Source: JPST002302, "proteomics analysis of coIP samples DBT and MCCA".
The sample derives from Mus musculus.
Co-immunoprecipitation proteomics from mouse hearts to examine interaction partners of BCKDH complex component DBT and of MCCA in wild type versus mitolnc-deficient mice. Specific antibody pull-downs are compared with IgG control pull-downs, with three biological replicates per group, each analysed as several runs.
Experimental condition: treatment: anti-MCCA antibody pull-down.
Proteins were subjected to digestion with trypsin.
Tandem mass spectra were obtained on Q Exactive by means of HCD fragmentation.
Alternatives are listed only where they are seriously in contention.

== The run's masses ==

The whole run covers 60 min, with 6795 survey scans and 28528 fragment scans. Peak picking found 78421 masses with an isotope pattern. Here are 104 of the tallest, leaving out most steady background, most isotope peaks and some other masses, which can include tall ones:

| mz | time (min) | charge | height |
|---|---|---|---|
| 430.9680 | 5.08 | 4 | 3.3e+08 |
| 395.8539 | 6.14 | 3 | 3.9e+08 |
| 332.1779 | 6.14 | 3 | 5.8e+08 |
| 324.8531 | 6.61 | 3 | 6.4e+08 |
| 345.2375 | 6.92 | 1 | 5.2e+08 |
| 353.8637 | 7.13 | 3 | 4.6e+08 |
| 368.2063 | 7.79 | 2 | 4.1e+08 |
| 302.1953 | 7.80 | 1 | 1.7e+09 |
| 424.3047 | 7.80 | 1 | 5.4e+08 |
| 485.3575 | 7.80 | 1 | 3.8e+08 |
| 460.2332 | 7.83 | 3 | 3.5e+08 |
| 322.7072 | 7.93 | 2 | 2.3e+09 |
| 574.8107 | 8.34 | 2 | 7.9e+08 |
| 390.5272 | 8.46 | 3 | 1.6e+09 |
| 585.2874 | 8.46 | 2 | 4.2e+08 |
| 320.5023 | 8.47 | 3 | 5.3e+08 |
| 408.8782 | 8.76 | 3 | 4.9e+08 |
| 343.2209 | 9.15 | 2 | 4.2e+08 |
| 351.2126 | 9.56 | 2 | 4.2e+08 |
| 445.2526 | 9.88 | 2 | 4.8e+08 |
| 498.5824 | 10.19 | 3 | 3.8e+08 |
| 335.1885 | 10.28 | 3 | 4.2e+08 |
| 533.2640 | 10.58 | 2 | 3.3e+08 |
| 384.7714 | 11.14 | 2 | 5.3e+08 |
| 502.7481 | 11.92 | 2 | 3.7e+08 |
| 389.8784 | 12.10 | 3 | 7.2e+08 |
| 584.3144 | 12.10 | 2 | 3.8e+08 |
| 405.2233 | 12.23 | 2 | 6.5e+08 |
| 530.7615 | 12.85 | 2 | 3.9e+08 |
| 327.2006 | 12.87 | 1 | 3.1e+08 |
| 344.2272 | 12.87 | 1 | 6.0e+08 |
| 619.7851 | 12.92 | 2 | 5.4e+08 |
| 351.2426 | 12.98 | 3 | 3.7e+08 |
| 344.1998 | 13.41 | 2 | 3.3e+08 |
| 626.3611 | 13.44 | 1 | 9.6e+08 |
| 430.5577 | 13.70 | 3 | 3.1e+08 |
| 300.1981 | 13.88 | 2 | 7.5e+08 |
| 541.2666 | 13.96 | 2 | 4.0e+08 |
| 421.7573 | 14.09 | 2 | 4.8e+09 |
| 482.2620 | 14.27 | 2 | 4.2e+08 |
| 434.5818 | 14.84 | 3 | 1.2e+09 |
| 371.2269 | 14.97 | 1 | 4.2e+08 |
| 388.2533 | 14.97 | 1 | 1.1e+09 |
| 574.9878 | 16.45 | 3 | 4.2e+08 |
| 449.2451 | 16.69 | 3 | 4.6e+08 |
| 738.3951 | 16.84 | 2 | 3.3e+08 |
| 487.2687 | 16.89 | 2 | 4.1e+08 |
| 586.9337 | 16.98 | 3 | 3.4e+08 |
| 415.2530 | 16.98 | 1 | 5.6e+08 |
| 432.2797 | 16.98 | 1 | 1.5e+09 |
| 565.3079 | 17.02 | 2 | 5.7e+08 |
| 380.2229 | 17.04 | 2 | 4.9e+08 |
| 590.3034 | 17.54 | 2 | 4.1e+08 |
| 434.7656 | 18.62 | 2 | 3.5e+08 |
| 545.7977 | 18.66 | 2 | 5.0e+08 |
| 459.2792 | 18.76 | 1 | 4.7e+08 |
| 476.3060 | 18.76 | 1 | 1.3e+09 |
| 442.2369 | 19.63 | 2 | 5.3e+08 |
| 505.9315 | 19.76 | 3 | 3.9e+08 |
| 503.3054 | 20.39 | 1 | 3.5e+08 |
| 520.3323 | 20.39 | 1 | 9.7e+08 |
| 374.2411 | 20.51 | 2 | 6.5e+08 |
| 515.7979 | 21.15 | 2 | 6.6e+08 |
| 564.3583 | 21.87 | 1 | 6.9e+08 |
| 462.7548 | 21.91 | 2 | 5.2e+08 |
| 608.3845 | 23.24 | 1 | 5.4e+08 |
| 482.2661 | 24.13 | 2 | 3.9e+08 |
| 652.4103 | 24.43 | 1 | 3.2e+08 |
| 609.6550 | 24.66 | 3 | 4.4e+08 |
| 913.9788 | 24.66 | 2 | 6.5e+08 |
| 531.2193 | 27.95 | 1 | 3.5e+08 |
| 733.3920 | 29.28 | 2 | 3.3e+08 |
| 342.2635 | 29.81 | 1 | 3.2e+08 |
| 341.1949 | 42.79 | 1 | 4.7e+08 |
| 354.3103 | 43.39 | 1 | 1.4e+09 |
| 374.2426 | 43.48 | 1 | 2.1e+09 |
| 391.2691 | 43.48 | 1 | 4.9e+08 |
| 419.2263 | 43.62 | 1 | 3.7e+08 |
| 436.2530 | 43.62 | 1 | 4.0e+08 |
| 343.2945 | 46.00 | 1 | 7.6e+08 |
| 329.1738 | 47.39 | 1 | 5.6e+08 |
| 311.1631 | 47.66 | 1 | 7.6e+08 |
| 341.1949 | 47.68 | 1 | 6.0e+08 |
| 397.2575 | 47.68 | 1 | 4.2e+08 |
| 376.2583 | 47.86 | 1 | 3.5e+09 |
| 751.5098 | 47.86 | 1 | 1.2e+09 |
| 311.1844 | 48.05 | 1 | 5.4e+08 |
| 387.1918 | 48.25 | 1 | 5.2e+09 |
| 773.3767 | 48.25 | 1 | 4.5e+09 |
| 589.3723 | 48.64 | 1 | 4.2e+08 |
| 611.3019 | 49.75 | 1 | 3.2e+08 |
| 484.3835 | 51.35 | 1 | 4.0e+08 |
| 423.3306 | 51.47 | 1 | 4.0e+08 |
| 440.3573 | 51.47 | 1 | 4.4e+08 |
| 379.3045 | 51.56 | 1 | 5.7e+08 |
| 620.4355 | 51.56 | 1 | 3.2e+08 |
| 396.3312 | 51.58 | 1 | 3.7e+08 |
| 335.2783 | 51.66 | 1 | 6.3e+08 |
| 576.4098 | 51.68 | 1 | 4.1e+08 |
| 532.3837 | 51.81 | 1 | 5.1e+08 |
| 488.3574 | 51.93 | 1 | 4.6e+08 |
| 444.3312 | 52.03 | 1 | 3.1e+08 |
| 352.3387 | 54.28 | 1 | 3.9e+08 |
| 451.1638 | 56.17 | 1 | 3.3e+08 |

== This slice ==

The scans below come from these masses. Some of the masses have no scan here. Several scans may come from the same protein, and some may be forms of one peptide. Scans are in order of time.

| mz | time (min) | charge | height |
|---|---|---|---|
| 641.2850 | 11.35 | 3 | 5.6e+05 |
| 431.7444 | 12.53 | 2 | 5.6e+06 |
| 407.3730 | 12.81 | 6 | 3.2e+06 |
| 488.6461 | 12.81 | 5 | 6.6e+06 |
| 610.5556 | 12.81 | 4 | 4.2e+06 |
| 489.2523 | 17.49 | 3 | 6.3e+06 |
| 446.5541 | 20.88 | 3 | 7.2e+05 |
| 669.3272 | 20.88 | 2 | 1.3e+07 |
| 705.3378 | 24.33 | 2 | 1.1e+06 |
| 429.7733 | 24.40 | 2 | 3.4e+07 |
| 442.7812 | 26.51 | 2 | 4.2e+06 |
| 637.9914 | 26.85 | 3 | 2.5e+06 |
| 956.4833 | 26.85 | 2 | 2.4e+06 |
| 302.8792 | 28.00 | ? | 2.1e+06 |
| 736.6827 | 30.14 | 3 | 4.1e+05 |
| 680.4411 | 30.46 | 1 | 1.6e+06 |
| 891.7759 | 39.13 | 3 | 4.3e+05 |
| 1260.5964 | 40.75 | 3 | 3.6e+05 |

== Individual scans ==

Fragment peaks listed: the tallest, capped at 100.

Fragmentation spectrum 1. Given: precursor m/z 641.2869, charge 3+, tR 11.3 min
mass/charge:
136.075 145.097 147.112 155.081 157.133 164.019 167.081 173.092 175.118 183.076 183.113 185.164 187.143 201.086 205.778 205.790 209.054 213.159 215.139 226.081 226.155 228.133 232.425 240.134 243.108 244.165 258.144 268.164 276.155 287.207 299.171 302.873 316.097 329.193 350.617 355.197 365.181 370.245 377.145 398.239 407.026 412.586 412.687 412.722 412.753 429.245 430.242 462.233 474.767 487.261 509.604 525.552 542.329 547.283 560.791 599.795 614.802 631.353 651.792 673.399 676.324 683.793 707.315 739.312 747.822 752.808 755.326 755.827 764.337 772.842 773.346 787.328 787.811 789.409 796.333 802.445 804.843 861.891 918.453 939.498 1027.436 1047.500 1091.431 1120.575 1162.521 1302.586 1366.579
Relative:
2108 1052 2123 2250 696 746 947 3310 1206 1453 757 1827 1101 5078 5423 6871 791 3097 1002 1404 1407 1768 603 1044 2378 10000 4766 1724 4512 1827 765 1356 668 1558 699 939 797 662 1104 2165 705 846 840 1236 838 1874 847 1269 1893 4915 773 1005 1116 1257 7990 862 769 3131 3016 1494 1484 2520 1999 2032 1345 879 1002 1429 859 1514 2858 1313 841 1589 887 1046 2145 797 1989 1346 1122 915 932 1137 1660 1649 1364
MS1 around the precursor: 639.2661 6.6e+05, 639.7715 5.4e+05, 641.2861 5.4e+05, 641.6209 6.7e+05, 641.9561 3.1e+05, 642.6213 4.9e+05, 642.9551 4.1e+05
Interpretation: EAINQGM(ox)DEELERDEK
Confidence in the match: very high
Protein: Pyruvate dehydrogenase E1 component subunit beta, mitochondrial (Pdhb, Q9D051)
Peak annotations:
- y1, 147.112
- a2, 173.092
- b2-H2O, 183.076
- b2, 201.086
- y2-H2O, 258.144
- y2, 276.155
- int(AIN), 299.171
- y4, 547.283
- y11-CH4SO²⁺, 651.792
- y5, 676.324
- y11²⁺, 683.793
- y12-NH3²⁺, 739.312
- y12²⁺, 747.822
- y13-CH4SO²⁺, 772.842
- y6, 789.409
- y13-NH3²⁺, 796.333
- y13²⁺, 804.843
- y7, 918.453
- y8, 1047.500
- y9, 1162.521
- y11-CH4SO, 1302.586
- y11, 1366.579

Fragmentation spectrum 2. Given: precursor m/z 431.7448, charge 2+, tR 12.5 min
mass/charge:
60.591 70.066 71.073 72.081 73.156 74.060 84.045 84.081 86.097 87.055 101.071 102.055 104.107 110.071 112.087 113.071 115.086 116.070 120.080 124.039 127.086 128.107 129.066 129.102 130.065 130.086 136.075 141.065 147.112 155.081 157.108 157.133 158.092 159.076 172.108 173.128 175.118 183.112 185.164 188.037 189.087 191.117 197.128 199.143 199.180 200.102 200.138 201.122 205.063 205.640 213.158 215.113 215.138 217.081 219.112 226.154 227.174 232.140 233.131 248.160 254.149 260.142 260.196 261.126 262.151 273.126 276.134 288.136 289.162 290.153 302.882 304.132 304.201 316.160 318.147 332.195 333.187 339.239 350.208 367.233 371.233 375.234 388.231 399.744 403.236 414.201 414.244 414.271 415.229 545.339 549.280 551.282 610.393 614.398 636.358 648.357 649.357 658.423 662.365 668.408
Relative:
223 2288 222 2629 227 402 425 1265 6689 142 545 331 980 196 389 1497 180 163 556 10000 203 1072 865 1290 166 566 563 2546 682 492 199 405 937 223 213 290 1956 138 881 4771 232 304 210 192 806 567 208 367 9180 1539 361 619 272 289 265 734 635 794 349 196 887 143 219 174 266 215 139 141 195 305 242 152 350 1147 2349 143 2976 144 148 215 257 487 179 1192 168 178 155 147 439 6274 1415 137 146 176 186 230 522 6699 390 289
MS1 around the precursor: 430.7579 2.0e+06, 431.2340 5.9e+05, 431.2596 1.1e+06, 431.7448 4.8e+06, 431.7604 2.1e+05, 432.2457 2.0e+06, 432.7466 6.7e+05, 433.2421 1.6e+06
Interpretation: GM(ox)LLVTGR
Confidence in the match: very high
Protein: Glycogen debranching enzyme (Agl, F8VPN4)
Peak annotations:
- V immonium, 72.081
- T immonium, 74.060
- L/I immonium, 86.097
- R-NH3 immonium, 112.087
- b2-CH4SO, 141.065
- y1-H2O, 157.108
- y1-NH3, 158.092
- int(TG), 159.076
- int(VT-CO), 173.128
- y1, 175.118
- int(VT-H2O), 183.112
- int(LV-CO), 185.164
- int(LL-CO), 199.180
- int(VT), 201.122
- b2, 205.063
- int(LV), 213.158
- y2-NH3, 215.113
- int(LL), 227.174
- y2, 232.140
- int(M(ox)L-CO), 233.131
- b3-CH4SO, 254.149
- int(M(ox)L), 261.126
- a3, 290.153
- y3-NH3, 316.160
- b3, 318.147
- y3, 333.187
- b4-CH4SO, 367.233
- y7-CH4SO²⁺, 371.233
- p-CH4SO²⁺, 399.744
- y7²⁺, 403.236
- y4-H2O, 414.244
- y4-NH3, 415.229
- y5, 545.339
- y6, 658.423

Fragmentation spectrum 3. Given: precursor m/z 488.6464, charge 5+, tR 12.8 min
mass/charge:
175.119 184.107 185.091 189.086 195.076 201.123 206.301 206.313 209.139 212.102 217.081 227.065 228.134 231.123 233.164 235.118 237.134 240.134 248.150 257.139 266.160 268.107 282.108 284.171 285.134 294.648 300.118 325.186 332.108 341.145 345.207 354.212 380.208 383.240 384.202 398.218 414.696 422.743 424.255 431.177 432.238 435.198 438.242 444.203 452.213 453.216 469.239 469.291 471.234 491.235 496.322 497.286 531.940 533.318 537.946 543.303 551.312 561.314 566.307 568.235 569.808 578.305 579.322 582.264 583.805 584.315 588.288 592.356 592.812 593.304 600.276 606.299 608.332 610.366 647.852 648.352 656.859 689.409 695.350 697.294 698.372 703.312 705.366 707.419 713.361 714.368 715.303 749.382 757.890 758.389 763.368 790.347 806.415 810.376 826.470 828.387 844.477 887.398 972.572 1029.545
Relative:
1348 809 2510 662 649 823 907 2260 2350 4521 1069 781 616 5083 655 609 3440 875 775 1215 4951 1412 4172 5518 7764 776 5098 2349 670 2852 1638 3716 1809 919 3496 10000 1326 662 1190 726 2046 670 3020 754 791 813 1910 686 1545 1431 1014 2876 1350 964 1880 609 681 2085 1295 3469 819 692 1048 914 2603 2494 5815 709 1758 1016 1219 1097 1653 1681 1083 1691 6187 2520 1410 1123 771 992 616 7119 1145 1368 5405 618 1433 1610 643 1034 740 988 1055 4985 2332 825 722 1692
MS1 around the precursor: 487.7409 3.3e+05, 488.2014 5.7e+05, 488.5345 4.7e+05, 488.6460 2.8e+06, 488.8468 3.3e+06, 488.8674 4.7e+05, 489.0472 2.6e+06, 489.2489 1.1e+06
Interpretation: LFHVSEDPSDPNEKHPNLVHK
Confidence in the match: very high
Protein: Glycogen debranching enzyme (Agl, F8VPN4)
Peak annotations:
- a2, 233.164
- y2-H2O, 266.160
- int(DPS-H2O), 282.108
- y2, 284.171
- int(DPS), 300.118
- int(PNL), 325.186
- int(SED), 332.108
- int(PNE), 341.145
- y6²⁺, 354.212
- b3-H2O, 380.208
- y3, 383.240
- int(FHV), 384.202
- b3, 398.218
- b7²⁺, 414.696
- y7²⁺, 422.743
- int(PNLV), 424.255
- int(VSED), 431.177
- y11³⁺, 438.242
- int(PNEK), 469.239
- a4, 469.291
- int(FHVS), 471.234
- y4, 496.322
- b4, 497.286
- y14³⁺, 537.946
- y9²⁺, 551.312
- int(PNLVH), 561.314
- b5-H2O, 566.307
- b5, 584.315
- int(PNEKH), 606.299
- y10²⁺, 608.332
- y5, 610.366
- y11-H2O²⁺, 647.852
- y11-NH3²⁺, 648.352
- y11²⁺, 656.859
- b6-H2O, 695.350
- y12-H2O²⁺, 705.366
- y6, 707.419
- b6, 713.361
- y12²⁺, 714.368
- y13²⁺, 757.890
- y13²⁺ 13C, 758.389
- y14²⁺, 806.415
- b7-H2O, 810.376
- b7, 828.387
- y7, 844.477
- y8, 972.572

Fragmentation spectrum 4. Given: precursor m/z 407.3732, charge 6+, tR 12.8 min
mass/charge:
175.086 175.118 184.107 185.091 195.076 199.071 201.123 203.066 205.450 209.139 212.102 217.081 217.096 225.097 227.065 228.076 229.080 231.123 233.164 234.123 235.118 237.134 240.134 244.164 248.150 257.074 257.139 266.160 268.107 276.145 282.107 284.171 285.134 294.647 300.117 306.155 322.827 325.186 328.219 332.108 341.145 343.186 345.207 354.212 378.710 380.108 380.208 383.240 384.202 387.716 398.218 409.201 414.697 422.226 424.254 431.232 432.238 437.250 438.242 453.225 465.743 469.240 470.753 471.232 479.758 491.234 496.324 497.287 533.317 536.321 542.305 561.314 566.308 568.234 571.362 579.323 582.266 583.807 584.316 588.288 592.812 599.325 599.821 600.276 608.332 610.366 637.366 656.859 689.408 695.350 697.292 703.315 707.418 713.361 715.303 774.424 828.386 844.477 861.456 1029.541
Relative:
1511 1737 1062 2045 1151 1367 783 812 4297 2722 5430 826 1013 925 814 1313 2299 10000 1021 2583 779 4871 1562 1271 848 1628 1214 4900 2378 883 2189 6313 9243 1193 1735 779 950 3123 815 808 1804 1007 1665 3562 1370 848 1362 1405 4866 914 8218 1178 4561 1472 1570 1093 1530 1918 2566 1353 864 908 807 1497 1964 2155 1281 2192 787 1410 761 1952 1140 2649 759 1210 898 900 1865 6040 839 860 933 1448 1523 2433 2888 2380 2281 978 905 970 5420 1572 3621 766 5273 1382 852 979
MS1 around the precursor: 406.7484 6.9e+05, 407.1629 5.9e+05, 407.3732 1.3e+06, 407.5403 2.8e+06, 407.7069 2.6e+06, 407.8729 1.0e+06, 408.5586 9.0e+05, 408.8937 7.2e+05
The same neutral mass as scan 3, in a different charge state and at about the same time. Shared peaks include that scan's y4, y5, y6, y6²⁺, y7, y10²⁺, y11²⁺ and y11³⁺.
Interpretation: LFHVSEDPSDPNEKHPNLVHK
Confidence in the match: very high
Protein: Glycogen debranching enzyme (Agl, F8VPN4)
Peak annotations:
- a2, 233.164
- y2-H2O, 266.160
- int(DPS-H2O), 282.107
- y2, 284.171
- int(DPS), 300.117
- int(PNL), 325.186
- int(SED), 332.108
- int(PNE), 341.145
- y6²⁺, 354.212
- b3-H2O, 380.208
- y3, 383.240
- int(FHV), 384.202
- b3, 398.218
- b7²⁺, 414.697
- int(PNLV), 424.254
- y11³⁺, 438.242
- int(PNEK), 469.240
- int(FHVS), 471.232
- y4, 496.324
- b4, 497.287
- y9-H2O²⁺, 542.305
- int(PNLVH), 561.314
- b5-H2O, 566.308
- b5, 584.316
- y10-H2O²⁺, 599.325
- y10-NH3²⁺, 599.821
- y10²⁺, 608.332
- y5, 610.366
- y11²⁺, 656.859
- b6-H2O, 695.350
- y6, 707.418
- b6, 713.361
- b7, 828.386
- y7, 844.477

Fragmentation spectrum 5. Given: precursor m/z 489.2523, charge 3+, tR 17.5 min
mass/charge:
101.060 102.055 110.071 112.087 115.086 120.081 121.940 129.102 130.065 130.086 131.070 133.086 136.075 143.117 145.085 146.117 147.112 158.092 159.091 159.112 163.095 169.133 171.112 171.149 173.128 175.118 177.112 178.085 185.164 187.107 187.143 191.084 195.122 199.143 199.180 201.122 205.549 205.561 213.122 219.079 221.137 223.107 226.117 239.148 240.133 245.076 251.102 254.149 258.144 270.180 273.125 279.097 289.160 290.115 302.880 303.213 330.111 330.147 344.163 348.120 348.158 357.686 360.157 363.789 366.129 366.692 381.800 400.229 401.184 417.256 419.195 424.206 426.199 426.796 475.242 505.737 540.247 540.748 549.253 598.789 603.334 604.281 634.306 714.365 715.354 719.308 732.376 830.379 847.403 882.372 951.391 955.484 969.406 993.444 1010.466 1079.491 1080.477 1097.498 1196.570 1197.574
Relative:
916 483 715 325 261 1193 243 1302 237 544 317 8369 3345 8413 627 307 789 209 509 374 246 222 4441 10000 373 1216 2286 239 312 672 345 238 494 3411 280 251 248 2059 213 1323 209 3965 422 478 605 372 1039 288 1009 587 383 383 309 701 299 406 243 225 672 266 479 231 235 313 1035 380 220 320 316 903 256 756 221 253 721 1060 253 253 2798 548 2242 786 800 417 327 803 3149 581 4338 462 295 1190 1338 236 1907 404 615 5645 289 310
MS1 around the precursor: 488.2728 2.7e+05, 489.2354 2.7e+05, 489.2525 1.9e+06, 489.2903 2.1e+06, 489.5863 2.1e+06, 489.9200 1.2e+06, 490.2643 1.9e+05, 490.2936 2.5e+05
Interpretation: VVAVSYDEWNRK
Confidence in the match: very high
Protein: Glycogen debranching enzyme (Agl, F8VPN4)
Peak annotations:
- E immonium, 102.055
- R-NH3 immonium, 112.087
- y1-H2O, 129.102
- y1-NH3, 130.086
- Y immonium, 136.075
- int(VA-CO), 143.117
- y1, 147.112
- W immonium, 159.091
- int(VS-CO), 159.112
- int(VA), 171.112
- a2, 171.149
- int(VS), 187.107
- b2, 199.143
- int(SY-CO), 223.107
- int(AVS-H2O), 240.133
- int(DE), 245.076
- int(SY), 251.102
- int(AVS), 258.144
- b3, 270.180
- int(YD), 279.097
- y2, 303.213
- int(SYD-H2O), 348.120
- y5-H2O²⁺, 357.686
- int(SYD), 366.129
- y5²⁺, 366.692
- y3-NH3, 400.229
- y3, 417.256
- y6²⁺, 424.206
- y7²⁺, 505.737
- y8-H2O²⁺, 540.247
- y8-H2O²⁺ 13C, 540.748
- y8²⁺, 549.253
- y9²⁺, 598.789
- y4, 603.334
- y10²⁺, 634.306
- y5-H2O, 714.365
- y5-NH3, 715.354
- y5, 732.376
- y6-NH3, 830.379
- y6, 847.403
- y7-NH3, 993.444
- y7, 1010.466
- y8-H2O, 1079.491
- y8-NH3, 1080.477
- y8, 1097.498
- y9, 1196.570
- y9 13C, 1197.574

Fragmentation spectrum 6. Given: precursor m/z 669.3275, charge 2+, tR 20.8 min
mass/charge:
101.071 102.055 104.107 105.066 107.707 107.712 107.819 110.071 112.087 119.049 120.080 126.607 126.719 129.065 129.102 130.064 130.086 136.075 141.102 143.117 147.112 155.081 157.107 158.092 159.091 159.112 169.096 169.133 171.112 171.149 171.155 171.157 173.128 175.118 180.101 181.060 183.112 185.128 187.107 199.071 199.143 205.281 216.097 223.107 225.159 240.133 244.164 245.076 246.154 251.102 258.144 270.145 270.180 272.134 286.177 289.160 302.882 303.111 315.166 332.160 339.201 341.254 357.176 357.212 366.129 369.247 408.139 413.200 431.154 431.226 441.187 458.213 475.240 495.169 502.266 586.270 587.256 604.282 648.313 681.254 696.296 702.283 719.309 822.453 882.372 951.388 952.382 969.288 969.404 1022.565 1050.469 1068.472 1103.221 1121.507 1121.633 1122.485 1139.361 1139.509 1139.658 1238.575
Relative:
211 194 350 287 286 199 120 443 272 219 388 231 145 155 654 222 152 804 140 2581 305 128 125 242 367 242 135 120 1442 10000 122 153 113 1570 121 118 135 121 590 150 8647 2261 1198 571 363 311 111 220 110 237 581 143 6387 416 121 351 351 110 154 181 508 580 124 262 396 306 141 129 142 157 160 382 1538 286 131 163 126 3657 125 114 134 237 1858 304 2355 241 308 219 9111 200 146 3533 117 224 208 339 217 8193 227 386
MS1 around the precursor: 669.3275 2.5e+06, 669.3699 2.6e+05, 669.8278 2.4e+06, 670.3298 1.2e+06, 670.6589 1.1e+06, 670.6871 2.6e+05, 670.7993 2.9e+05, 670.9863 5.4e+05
Relative to scan 5, the neutral mass is about 128.09 Da lighter. The peaks in common include that scan's b2 and b3. Moved by the same mass: scan 5's y2 to 175.118 (y1 here), y3 to 289.160 (y2 here), y4 to 475.240 (y3 here), y5 to 604.282 (y4 here), y6 to 719.309 (y5 here).
Interpretation: VVAVSYDEWNR
Confidence in the match: very high
Protein: Glycogen debranching enzyme (Agl, F8VPN4)
Peak annotations:
- E immonium, 102.055
- R-NH3 immonium, 112.087
- Y immonium, 136.075
- int(VA-CO), 143.117
- y1-H2O, 157.107
- y1-NH3, 158.092
- W immonium, 159.091
- int(VS-CO), 159.112
- int(VS-H2O), 169.096
- int(VA), 171.112
- a2, 171.149
- y1, 175.118
- int(VS), 187.107
- b2, 199.143
- int(SY-CO), 223.107
- int(AVS-H2O), 240.133
- int(DE), 245.076
- int(SY), 251.102
- int(AVS), 258.144
- b3, 270.180
- y2-NH3, 272.134
- y2, 289.160
- a4, 341.254
- int(VAVS), 357.212
- int(SYD), 366.129
- b4, 369.247
- int(YDE), 408.139
- int(DEW), 431.154
- y3-NH3, 458.213
- y3, 475.240
- int(SYDE), 495.169
- y4-H2O, 586.270
- y4-NH3, 587.256
- y4, 604.282
- y5-NH3, 702.283
- y5, 719.309
- y6, 882.372
- y7-H2O, 951.388
- y7-NH3, 952.382
- y7, 969.404
- y8-H2O, 1050.469
- y8, 1068.472
- y9-H2O, 1121.507
- y9-NH3, 1122.485
- y9, 1139.509
- y10, 1238.575

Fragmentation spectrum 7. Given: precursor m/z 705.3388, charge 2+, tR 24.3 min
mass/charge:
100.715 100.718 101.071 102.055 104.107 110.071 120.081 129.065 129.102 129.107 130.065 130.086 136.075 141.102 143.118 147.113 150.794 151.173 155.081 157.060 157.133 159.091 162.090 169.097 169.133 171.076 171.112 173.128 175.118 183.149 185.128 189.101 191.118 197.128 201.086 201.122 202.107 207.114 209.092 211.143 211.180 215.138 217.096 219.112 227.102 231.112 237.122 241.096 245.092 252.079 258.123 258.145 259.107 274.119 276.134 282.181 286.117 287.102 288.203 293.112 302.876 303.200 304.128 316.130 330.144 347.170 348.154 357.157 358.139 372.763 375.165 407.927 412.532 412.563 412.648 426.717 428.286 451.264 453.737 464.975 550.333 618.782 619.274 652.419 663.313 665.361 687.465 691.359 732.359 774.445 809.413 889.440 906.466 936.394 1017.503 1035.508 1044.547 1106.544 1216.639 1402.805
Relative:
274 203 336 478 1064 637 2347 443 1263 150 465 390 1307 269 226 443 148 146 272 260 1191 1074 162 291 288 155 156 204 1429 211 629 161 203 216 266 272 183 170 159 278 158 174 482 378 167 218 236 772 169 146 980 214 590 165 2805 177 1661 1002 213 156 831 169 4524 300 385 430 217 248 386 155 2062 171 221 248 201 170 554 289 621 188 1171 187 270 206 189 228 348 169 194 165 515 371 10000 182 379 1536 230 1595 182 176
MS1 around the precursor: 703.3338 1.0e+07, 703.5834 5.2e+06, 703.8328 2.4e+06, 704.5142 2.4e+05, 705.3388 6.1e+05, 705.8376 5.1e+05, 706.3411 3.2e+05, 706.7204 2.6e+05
Interpretation: (ac)-NFAEPGSDVYLR
Confidence in the match: high
Protein: Glycogen debranching enzyme (Agl, F8VPN4)
Peak annotations:
- E immonium, 102.055
- F immonium, 120.081
- a1, 129.065
- Y immonium, 136.075
- int(PG), 155.081
- b1, 157.060
- y1, 175.118
- int(FA-CO), 191.118
- int(AE), 201.086
- int(EP-H2O), 209.092
- int(FA), 219.112
- int(EP), 227.102
- a2, 276.134
- b2-H2O, 286.117
- b2-NH3, 287.102
- y2, 288.203
- b2, 304.128
- int(FAE-H2O), 330.144
- a3, 347.170
- int(FAE), 348.154
- b3-H2O, 357.157
- b3-NH3, 358.139
- b3, 375.165
- y3, 451.264
- y8²⁺, 453.737
- y4, 550.333
- int(PGSDVY), 619.274
- y5, 665.361
- y7, 809.413
- y8-NH3, 889.440
- y8, 906.466
- y9-H2O, 1017.503
- y9, 1035.508
- y10, 1106.544

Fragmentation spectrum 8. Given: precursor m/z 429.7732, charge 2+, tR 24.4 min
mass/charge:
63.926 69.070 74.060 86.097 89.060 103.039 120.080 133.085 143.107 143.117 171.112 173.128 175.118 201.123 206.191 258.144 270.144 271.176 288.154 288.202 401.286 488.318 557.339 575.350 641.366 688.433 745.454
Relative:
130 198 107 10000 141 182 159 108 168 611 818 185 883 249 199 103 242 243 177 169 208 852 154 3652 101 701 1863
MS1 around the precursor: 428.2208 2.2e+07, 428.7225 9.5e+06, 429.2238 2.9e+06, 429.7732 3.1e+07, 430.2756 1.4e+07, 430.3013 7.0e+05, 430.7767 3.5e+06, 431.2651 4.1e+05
Interpretation: LGISSLIR
Confidence in the match: very high
Protein: Glycogen debranching enzyme (Agl, F8VPN4)
Peak annotations:
- L/I immonium, 86.097
- a2, 143.117
- b2, 171.112
- int(IS-CO), 173.128
- y1, 175.118
- int(IS), 201.123
- int(GIS), 258.144
- int(ISS-H2O), 270.144
- y2-NH3, 271.176
- int(ISS), 288.154
- y2, 288.202
- y3, 401.286
- y4, 488.318
- y5-H2O, 557.339
- y5, 575.350
- y6, 688.433
- y7, 745.454

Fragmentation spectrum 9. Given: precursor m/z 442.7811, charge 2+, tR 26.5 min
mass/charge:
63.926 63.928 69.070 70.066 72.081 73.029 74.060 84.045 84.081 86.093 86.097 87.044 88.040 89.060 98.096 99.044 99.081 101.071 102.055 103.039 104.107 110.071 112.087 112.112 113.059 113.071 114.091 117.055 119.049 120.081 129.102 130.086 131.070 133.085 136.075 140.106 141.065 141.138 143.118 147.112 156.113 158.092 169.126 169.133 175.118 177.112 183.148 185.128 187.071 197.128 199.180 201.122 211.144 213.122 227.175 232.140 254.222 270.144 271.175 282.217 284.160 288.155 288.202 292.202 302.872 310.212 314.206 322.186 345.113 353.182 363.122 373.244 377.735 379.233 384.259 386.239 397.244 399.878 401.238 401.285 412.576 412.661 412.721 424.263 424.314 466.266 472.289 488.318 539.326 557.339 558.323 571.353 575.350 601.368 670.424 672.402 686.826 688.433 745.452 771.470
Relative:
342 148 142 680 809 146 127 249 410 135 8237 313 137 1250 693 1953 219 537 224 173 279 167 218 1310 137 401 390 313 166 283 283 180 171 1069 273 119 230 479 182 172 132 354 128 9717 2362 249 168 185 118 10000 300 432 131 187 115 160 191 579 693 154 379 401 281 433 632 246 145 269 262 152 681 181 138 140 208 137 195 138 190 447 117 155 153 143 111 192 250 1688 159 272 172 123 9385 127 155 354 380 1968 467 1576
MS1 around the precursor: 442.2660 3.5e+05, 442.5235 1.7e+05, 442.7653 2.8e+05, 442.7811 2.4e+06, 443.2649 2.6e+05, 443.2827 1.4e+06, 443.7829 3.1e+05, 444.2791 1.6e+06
Against scan 8, the neutral mass is about 26.02 Da heavier. Shared peaks include scan 8's y1, y2, y3, y4, y5, y6 and y7. Shifted by that mass: that scan's b2 to 197.128.
Interpretation: (+26)-LGISSLIR
Confidence in the match: moderate
Protein: Glycogen debranching enzyme (Agl, F8VPN4), if the peptide is right
Peak annotations:
- L/I immonium, 86.097
- R-NH3 immonium, 112.087
- a1, 112.112
- b1, 140.106
- y1-NH3, 158.092
- a2, 169.133
- y1, 175.118
- b2, 197.128
- int(LI-CO), 199.180
- int(IS), 201.122
- int(LI), 227.175
- int(ISS-H2O), 270.144
- y2-NH3, 271.175
- a3, 282.217
- int(ISS), 288.155
- y2, 288.202
- b3-H2O, 292.202
- b3, 310.212
- int(SLI), 314.206
- b4-H2O, 379.233
- y3-NH3, 384.259
- b4, 397.244
- int(ISSL), 401.238
- y3, 401.285
- b5-H2O, 466.266
- y4, 488.318
- y5-H2O, 557.339
- y5-NH3, 558.323
- y5, 575.350
- y6-H2O, 670.424
- y6, 688.433
- y7, 745.452

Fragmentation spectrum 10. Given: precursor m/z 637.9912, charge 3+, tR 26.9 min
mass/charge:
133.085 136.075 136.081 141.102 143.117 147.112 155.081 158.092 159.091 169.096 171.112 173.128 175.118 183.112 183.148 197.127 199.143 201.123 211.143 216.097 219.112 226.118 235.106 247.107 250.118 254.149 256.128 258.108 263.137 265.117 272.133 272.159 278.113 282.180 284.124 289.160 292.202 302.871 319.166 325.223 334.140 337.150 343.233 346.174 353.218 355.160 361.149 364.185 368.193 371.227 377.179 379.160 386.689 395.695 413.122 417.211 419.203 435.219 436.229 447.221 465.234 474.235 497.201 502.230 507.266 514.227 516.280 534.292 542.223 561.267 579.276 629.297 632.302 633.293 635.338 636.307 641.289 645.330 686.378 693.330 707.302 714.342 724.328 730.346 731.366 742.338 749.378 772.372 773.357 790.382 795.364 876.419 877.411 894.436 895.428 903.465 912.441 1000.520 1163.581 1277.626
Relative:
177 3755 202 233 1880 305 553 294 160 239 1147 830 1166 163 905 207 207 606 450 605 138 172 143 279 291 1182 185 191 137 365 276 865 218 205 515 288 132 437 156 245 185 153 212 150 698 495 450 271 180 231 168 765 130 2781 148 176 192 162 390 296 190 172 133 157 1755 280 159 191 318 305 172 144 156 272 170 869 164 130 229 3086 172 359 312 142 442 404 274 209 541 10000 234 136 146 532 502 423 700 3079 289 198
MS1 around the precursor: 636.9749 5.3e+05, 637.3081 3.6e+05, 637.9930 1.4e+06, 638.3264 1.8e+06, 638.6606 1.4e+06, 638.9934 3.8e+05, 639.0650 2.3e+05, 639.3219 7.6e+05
Interpretation: AVTVYTNYPLPGEAFNR
Confidence in the match: very high
Protein: Glycogen debranching enzyme (Agl, F8VPN4)
Peak annotations:
- Y immonium, 136.075
- a2, 143.117
- int(PG), 155.081
- y1-NH3, 158.092
- b2, 171.112
- int(VT-CO), 173.128
- y1, 175.118
- int(VT-H2O), 183.112
- int(PL-CO), 183.148
- int(VT), 201.123
- int(PL), 211.143
- int(TN), 216.097
- int(AF), 219.112
- int(YT-H2O), 247.107
- int(NY-CO), 250.118
- b3-H2O, 254.149
- int(GEA), 258.108
- int(VY), 263.137
- int(YT), 265.117
- y2-NH3, 272.133
- b3, 272.159
- int(NY), 278.113
- int(PGE), 284.124
- y2, 289.160
- a4, 343.233
- int(TVY-H2O), 346.174
- b4-H2O, 353.218
- int(PGEA), 355.160
- int(YTN-H2O), 361.149
- int(TVY), 364.185
- b4, 371.227
- int(YTN), 379.160
- y7-H2O²⁺, 386.689
- y7²⁺, 395.695
- y3-NH3, 419.203
- y3, 436.229
- int(TVYT), 465.234
- int(PGEAF), 502.230
- y4, 507.266
- b5-H2O, 516.280
- b5, 534.292
- int(YTNY), 542.223
- b6, 635.338
- y5, 636.307
- y6, 693.330
- b7-H2O, 731.366
- b7, 749.378
- y7-H2O, 772.372
- y7-NH3, 773.357
- y7, 790.382
- b8-H2O, 894.436
- y8, 903.465
- b8, 912.441
- y9, 1000.520
- y10, 1163.581
- y11, 1277.626

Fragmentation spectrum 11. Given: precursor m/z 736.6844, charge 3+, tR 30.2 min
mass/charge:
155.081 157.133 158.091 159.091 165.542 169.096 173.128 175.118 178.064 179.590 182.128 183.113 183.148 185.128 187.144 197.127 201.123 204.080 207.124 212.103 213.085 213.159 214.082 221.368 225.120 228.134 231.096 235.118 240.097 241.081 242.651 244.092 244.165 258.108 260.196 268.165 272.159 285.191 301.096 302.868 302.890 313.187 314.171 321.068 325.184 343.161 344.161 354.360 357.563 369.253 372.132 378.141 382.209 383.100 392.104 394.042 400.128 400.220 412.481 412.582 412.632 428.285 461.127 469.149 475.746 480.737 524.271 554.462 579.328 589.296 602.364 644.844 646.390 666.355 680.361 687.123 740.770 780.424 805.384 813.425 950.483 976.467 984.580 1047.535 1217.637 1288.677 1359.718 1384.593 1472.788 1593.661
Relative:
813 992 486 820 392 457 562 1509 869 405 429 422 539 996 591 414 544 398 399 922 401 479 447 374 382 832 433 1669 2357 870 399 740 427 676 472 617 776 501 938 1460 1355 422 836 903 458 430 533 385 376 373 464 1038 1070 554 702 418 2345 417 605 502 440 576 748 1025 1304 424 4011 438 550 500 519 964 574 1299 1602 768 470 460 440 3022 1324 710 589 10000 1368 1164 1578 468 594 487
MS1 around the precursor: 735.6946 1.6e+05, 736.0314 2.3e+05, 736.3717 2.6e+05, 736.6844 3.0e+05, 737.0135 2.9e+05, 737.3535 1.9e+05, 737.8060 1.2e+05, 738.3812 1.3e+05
Interpretation: EQC(cam)C(cam)ASLAAGLPHFSSGLFR
Confidence in the match: very high
Protein: Glycogen debranching enzyme (Agl, F8VPN4)
Peak annotations:
- int(LA-CO), 157.133
- y1-NH3, 158.091
- int(SL-CO), 173.128
- y1, 175.118
- int(SL-H2O), 183.113
- int(LA), 185.128
- int(SL), 201.123
- int(PH-CO), 207.124
- int(PH), 235.118
- b2-H2O, 240.097
- b2-NH3, 241.081
- b2, 258.108
- int(GLP), 268.165
- int(ASL), 272.159
- int(LAAG), 313.187
- int(C(cam)C(cam)), 321.068
- int(C(cam)C(cam)A), 392.104
- b3-H2O, 400.128
- y8²⁺, 475.746
- y9²⁺, 524.271
- y5, 579.328
- y12²⁺, 644.844
- y6, 666.355
- y13²⁺, 680.361
- y15²⁺, 780.424
- y7, 813.425
- y8, 950.483
- y9, 1047.535
- y11, 1217.637
- y12, 1288.677
- y13, 1359.718
- y14, 1472.788

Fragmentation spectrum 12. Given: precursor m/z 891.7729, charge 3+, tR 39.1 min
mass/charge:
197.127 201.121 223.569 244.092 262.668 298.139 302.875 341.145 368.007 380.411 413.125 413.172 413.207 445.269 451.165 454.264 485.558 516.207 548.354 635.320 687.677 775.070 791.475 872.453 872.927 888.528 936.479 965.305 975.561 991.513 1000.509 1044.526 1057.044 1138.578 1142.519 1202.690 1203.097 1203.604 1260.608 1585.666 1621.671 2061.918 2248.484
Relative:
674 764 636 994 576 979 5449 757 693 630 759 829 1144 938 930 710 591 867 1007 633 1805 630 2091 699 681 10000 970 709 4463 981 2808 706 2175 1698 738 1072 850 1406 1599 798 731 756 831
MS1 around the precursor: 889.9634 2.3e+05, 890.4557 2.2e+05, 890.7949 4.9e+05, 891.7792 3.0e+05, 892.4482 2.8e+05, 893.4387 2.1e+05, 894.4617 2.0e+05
Interpretation: GPNEYIQEIEFENLSPGSVIIFR with a sodium ion in place of a proton (+21.982 Da) (unlocalised)
Confidence in the match: high
Protein: Glycogen debranching enzyme (Agl, F8VPN4)
Peak annotations:
- int(LS), 201.121
- int(NE), 244.092
- int(PNE), 341.145
- int(PGSVI), 454.264
- y4, 548.354
- y7, 791.475
- y8, 888.528
- y16²⁺, 936.479
- y9, 975.561
- y17-H2O²⁺, 991.513
- y17²⁺, 1000.509
- y18²⁺, 1057.044
- y19²⁺, 1138.578
- y11, 1202.690
- y20²⁺, 1203.097
- y20²⁺ 13C, 1203.604
- b13, 1585.666

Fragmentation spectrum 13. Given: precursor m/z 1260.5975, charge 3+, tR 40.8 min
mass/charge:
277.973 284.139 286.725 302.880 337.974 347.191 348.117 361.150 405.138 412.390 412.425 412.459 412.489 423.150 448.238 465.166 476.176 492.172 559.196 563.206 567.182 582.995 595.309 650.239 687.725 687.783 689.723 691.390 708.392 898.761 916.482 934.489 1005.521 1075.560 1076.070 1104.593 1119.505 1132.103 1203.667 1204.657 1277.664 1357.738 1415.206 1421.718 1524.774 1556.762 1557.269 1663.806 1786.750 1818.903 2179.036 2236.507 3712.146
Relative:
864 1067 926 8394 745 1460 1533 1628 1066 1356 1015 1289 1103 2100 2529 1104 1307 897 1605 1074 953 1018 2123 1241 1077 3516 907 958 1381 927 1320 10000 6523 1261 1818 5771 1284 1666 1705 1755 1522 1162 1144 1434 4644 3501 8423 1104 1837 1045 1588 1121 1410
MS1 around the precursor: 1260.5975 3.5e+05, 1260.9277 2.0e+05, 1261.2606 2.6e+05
Interpretation: DSYGASSPWC(cam)DYQLRPNFTIAM(ox)VVAPELFTAEK
Confidence in the match: very high
Protein: Glycogen debranching enzyme (Agl, F8VPN4)
Peak annotations:
- int(PW), 284.139
- y3, 347.191
- b3-H2O, 348.117
- b4-H2O, 405.138
- b4, 423.150
- y4, 448.238
- b5-H2O, 476.176
- int(PWC(cam)D), 559.196
- b6-H2O, 563.206
- int(C(cam)DYQ), 567.182
- y5, 595.309
- b7-H2O, 650.239
- y6, 708.392
- y8-H2O, 916.482
- y8, 934.489
- y9, 1005.521
- y19²⁺, 1075.560
- y19²⁺ 13C, 1076.070
- y10, 1104.593
- y20²⁺, 1132.103
- y11, 1203.667
- y22²⁺, 1277.664
- y13-CH4SO, 1357.738
- y24²⁺, 1415.206
- y13, 1421.718
- y26²⁺, 1556.762
- y26²⁺ 13C, 1557.269
- b15, 1786.750

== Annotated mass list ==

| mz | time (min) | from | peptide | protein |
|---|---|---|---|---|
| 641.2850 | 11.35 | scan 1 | EAINQGM(ox)DEELERDEK | Pdhb |
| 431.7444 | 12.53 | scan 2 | GM(ox)LLVTGR | Agl |
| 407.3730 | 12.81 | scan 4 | LFHVSEDPSDPNEKHPNLVHK | Agl |
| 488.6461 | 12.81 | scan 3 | LFHVSEDPSDPNEKHPNLVHK | Agl |
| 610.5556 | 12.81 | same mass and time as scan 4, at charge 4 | LFHVSEDPSDPNEKHPNLVHK | Agl |
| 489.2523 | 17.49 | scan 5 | VVAVSYDEWNRK | Agl |
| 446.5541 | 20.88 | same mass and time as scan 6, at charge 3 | VVAVSYDEWNR | Agl |
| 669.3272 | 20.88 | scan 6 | VVAVSYDEWNR | Agl |
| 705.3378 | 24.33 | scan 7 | (ac)-NFAEPGSDVYLR | Agl |
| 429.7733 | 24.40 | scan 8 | LGISSLIR | Agl |
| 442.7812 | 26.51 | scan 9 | (+26)-LGISSLIR (uncertain) | Agl, if the peptide is right |
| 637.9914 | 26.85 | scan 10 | AVTVYTNYPLPGEAFNR | Agl |
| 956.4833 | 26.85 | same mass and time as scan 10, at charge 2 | AVTVYTNYPLPGEAFNR | Agl |
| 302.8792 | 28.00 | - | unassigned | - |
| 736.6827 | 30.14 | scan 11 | EQC(cam)C(cam)ASLAAGLPHFSSGLFR | Agl |
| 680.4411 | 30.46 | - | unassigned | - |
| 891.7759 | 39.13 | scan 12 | GPNEYIQEIEFENLSPGSVIIFR, carrying a sodium ion in place of a proton (+21.982 Da) at an undetermined site | Agl |
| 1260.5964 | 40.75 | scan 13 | DSYGASSPWC(cam)DYQLRPNFTIAM(ox)VVAPELFTAEK | Agl |

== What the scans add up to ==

- Scans 2, 3, 4, 5, 6, 7, 8, 10, 11, 12 and 13: 10 peptides of Glycogen debranching enzyme (Agl, F8VPN4). These scans cover residues 43-59, 470-481, 571-578, 827-849, 1078-1097, 1109-1116, 1319-1330, 1338-1358 and 1364-1396 of its 1532 residues. Scan 9 may belong here too.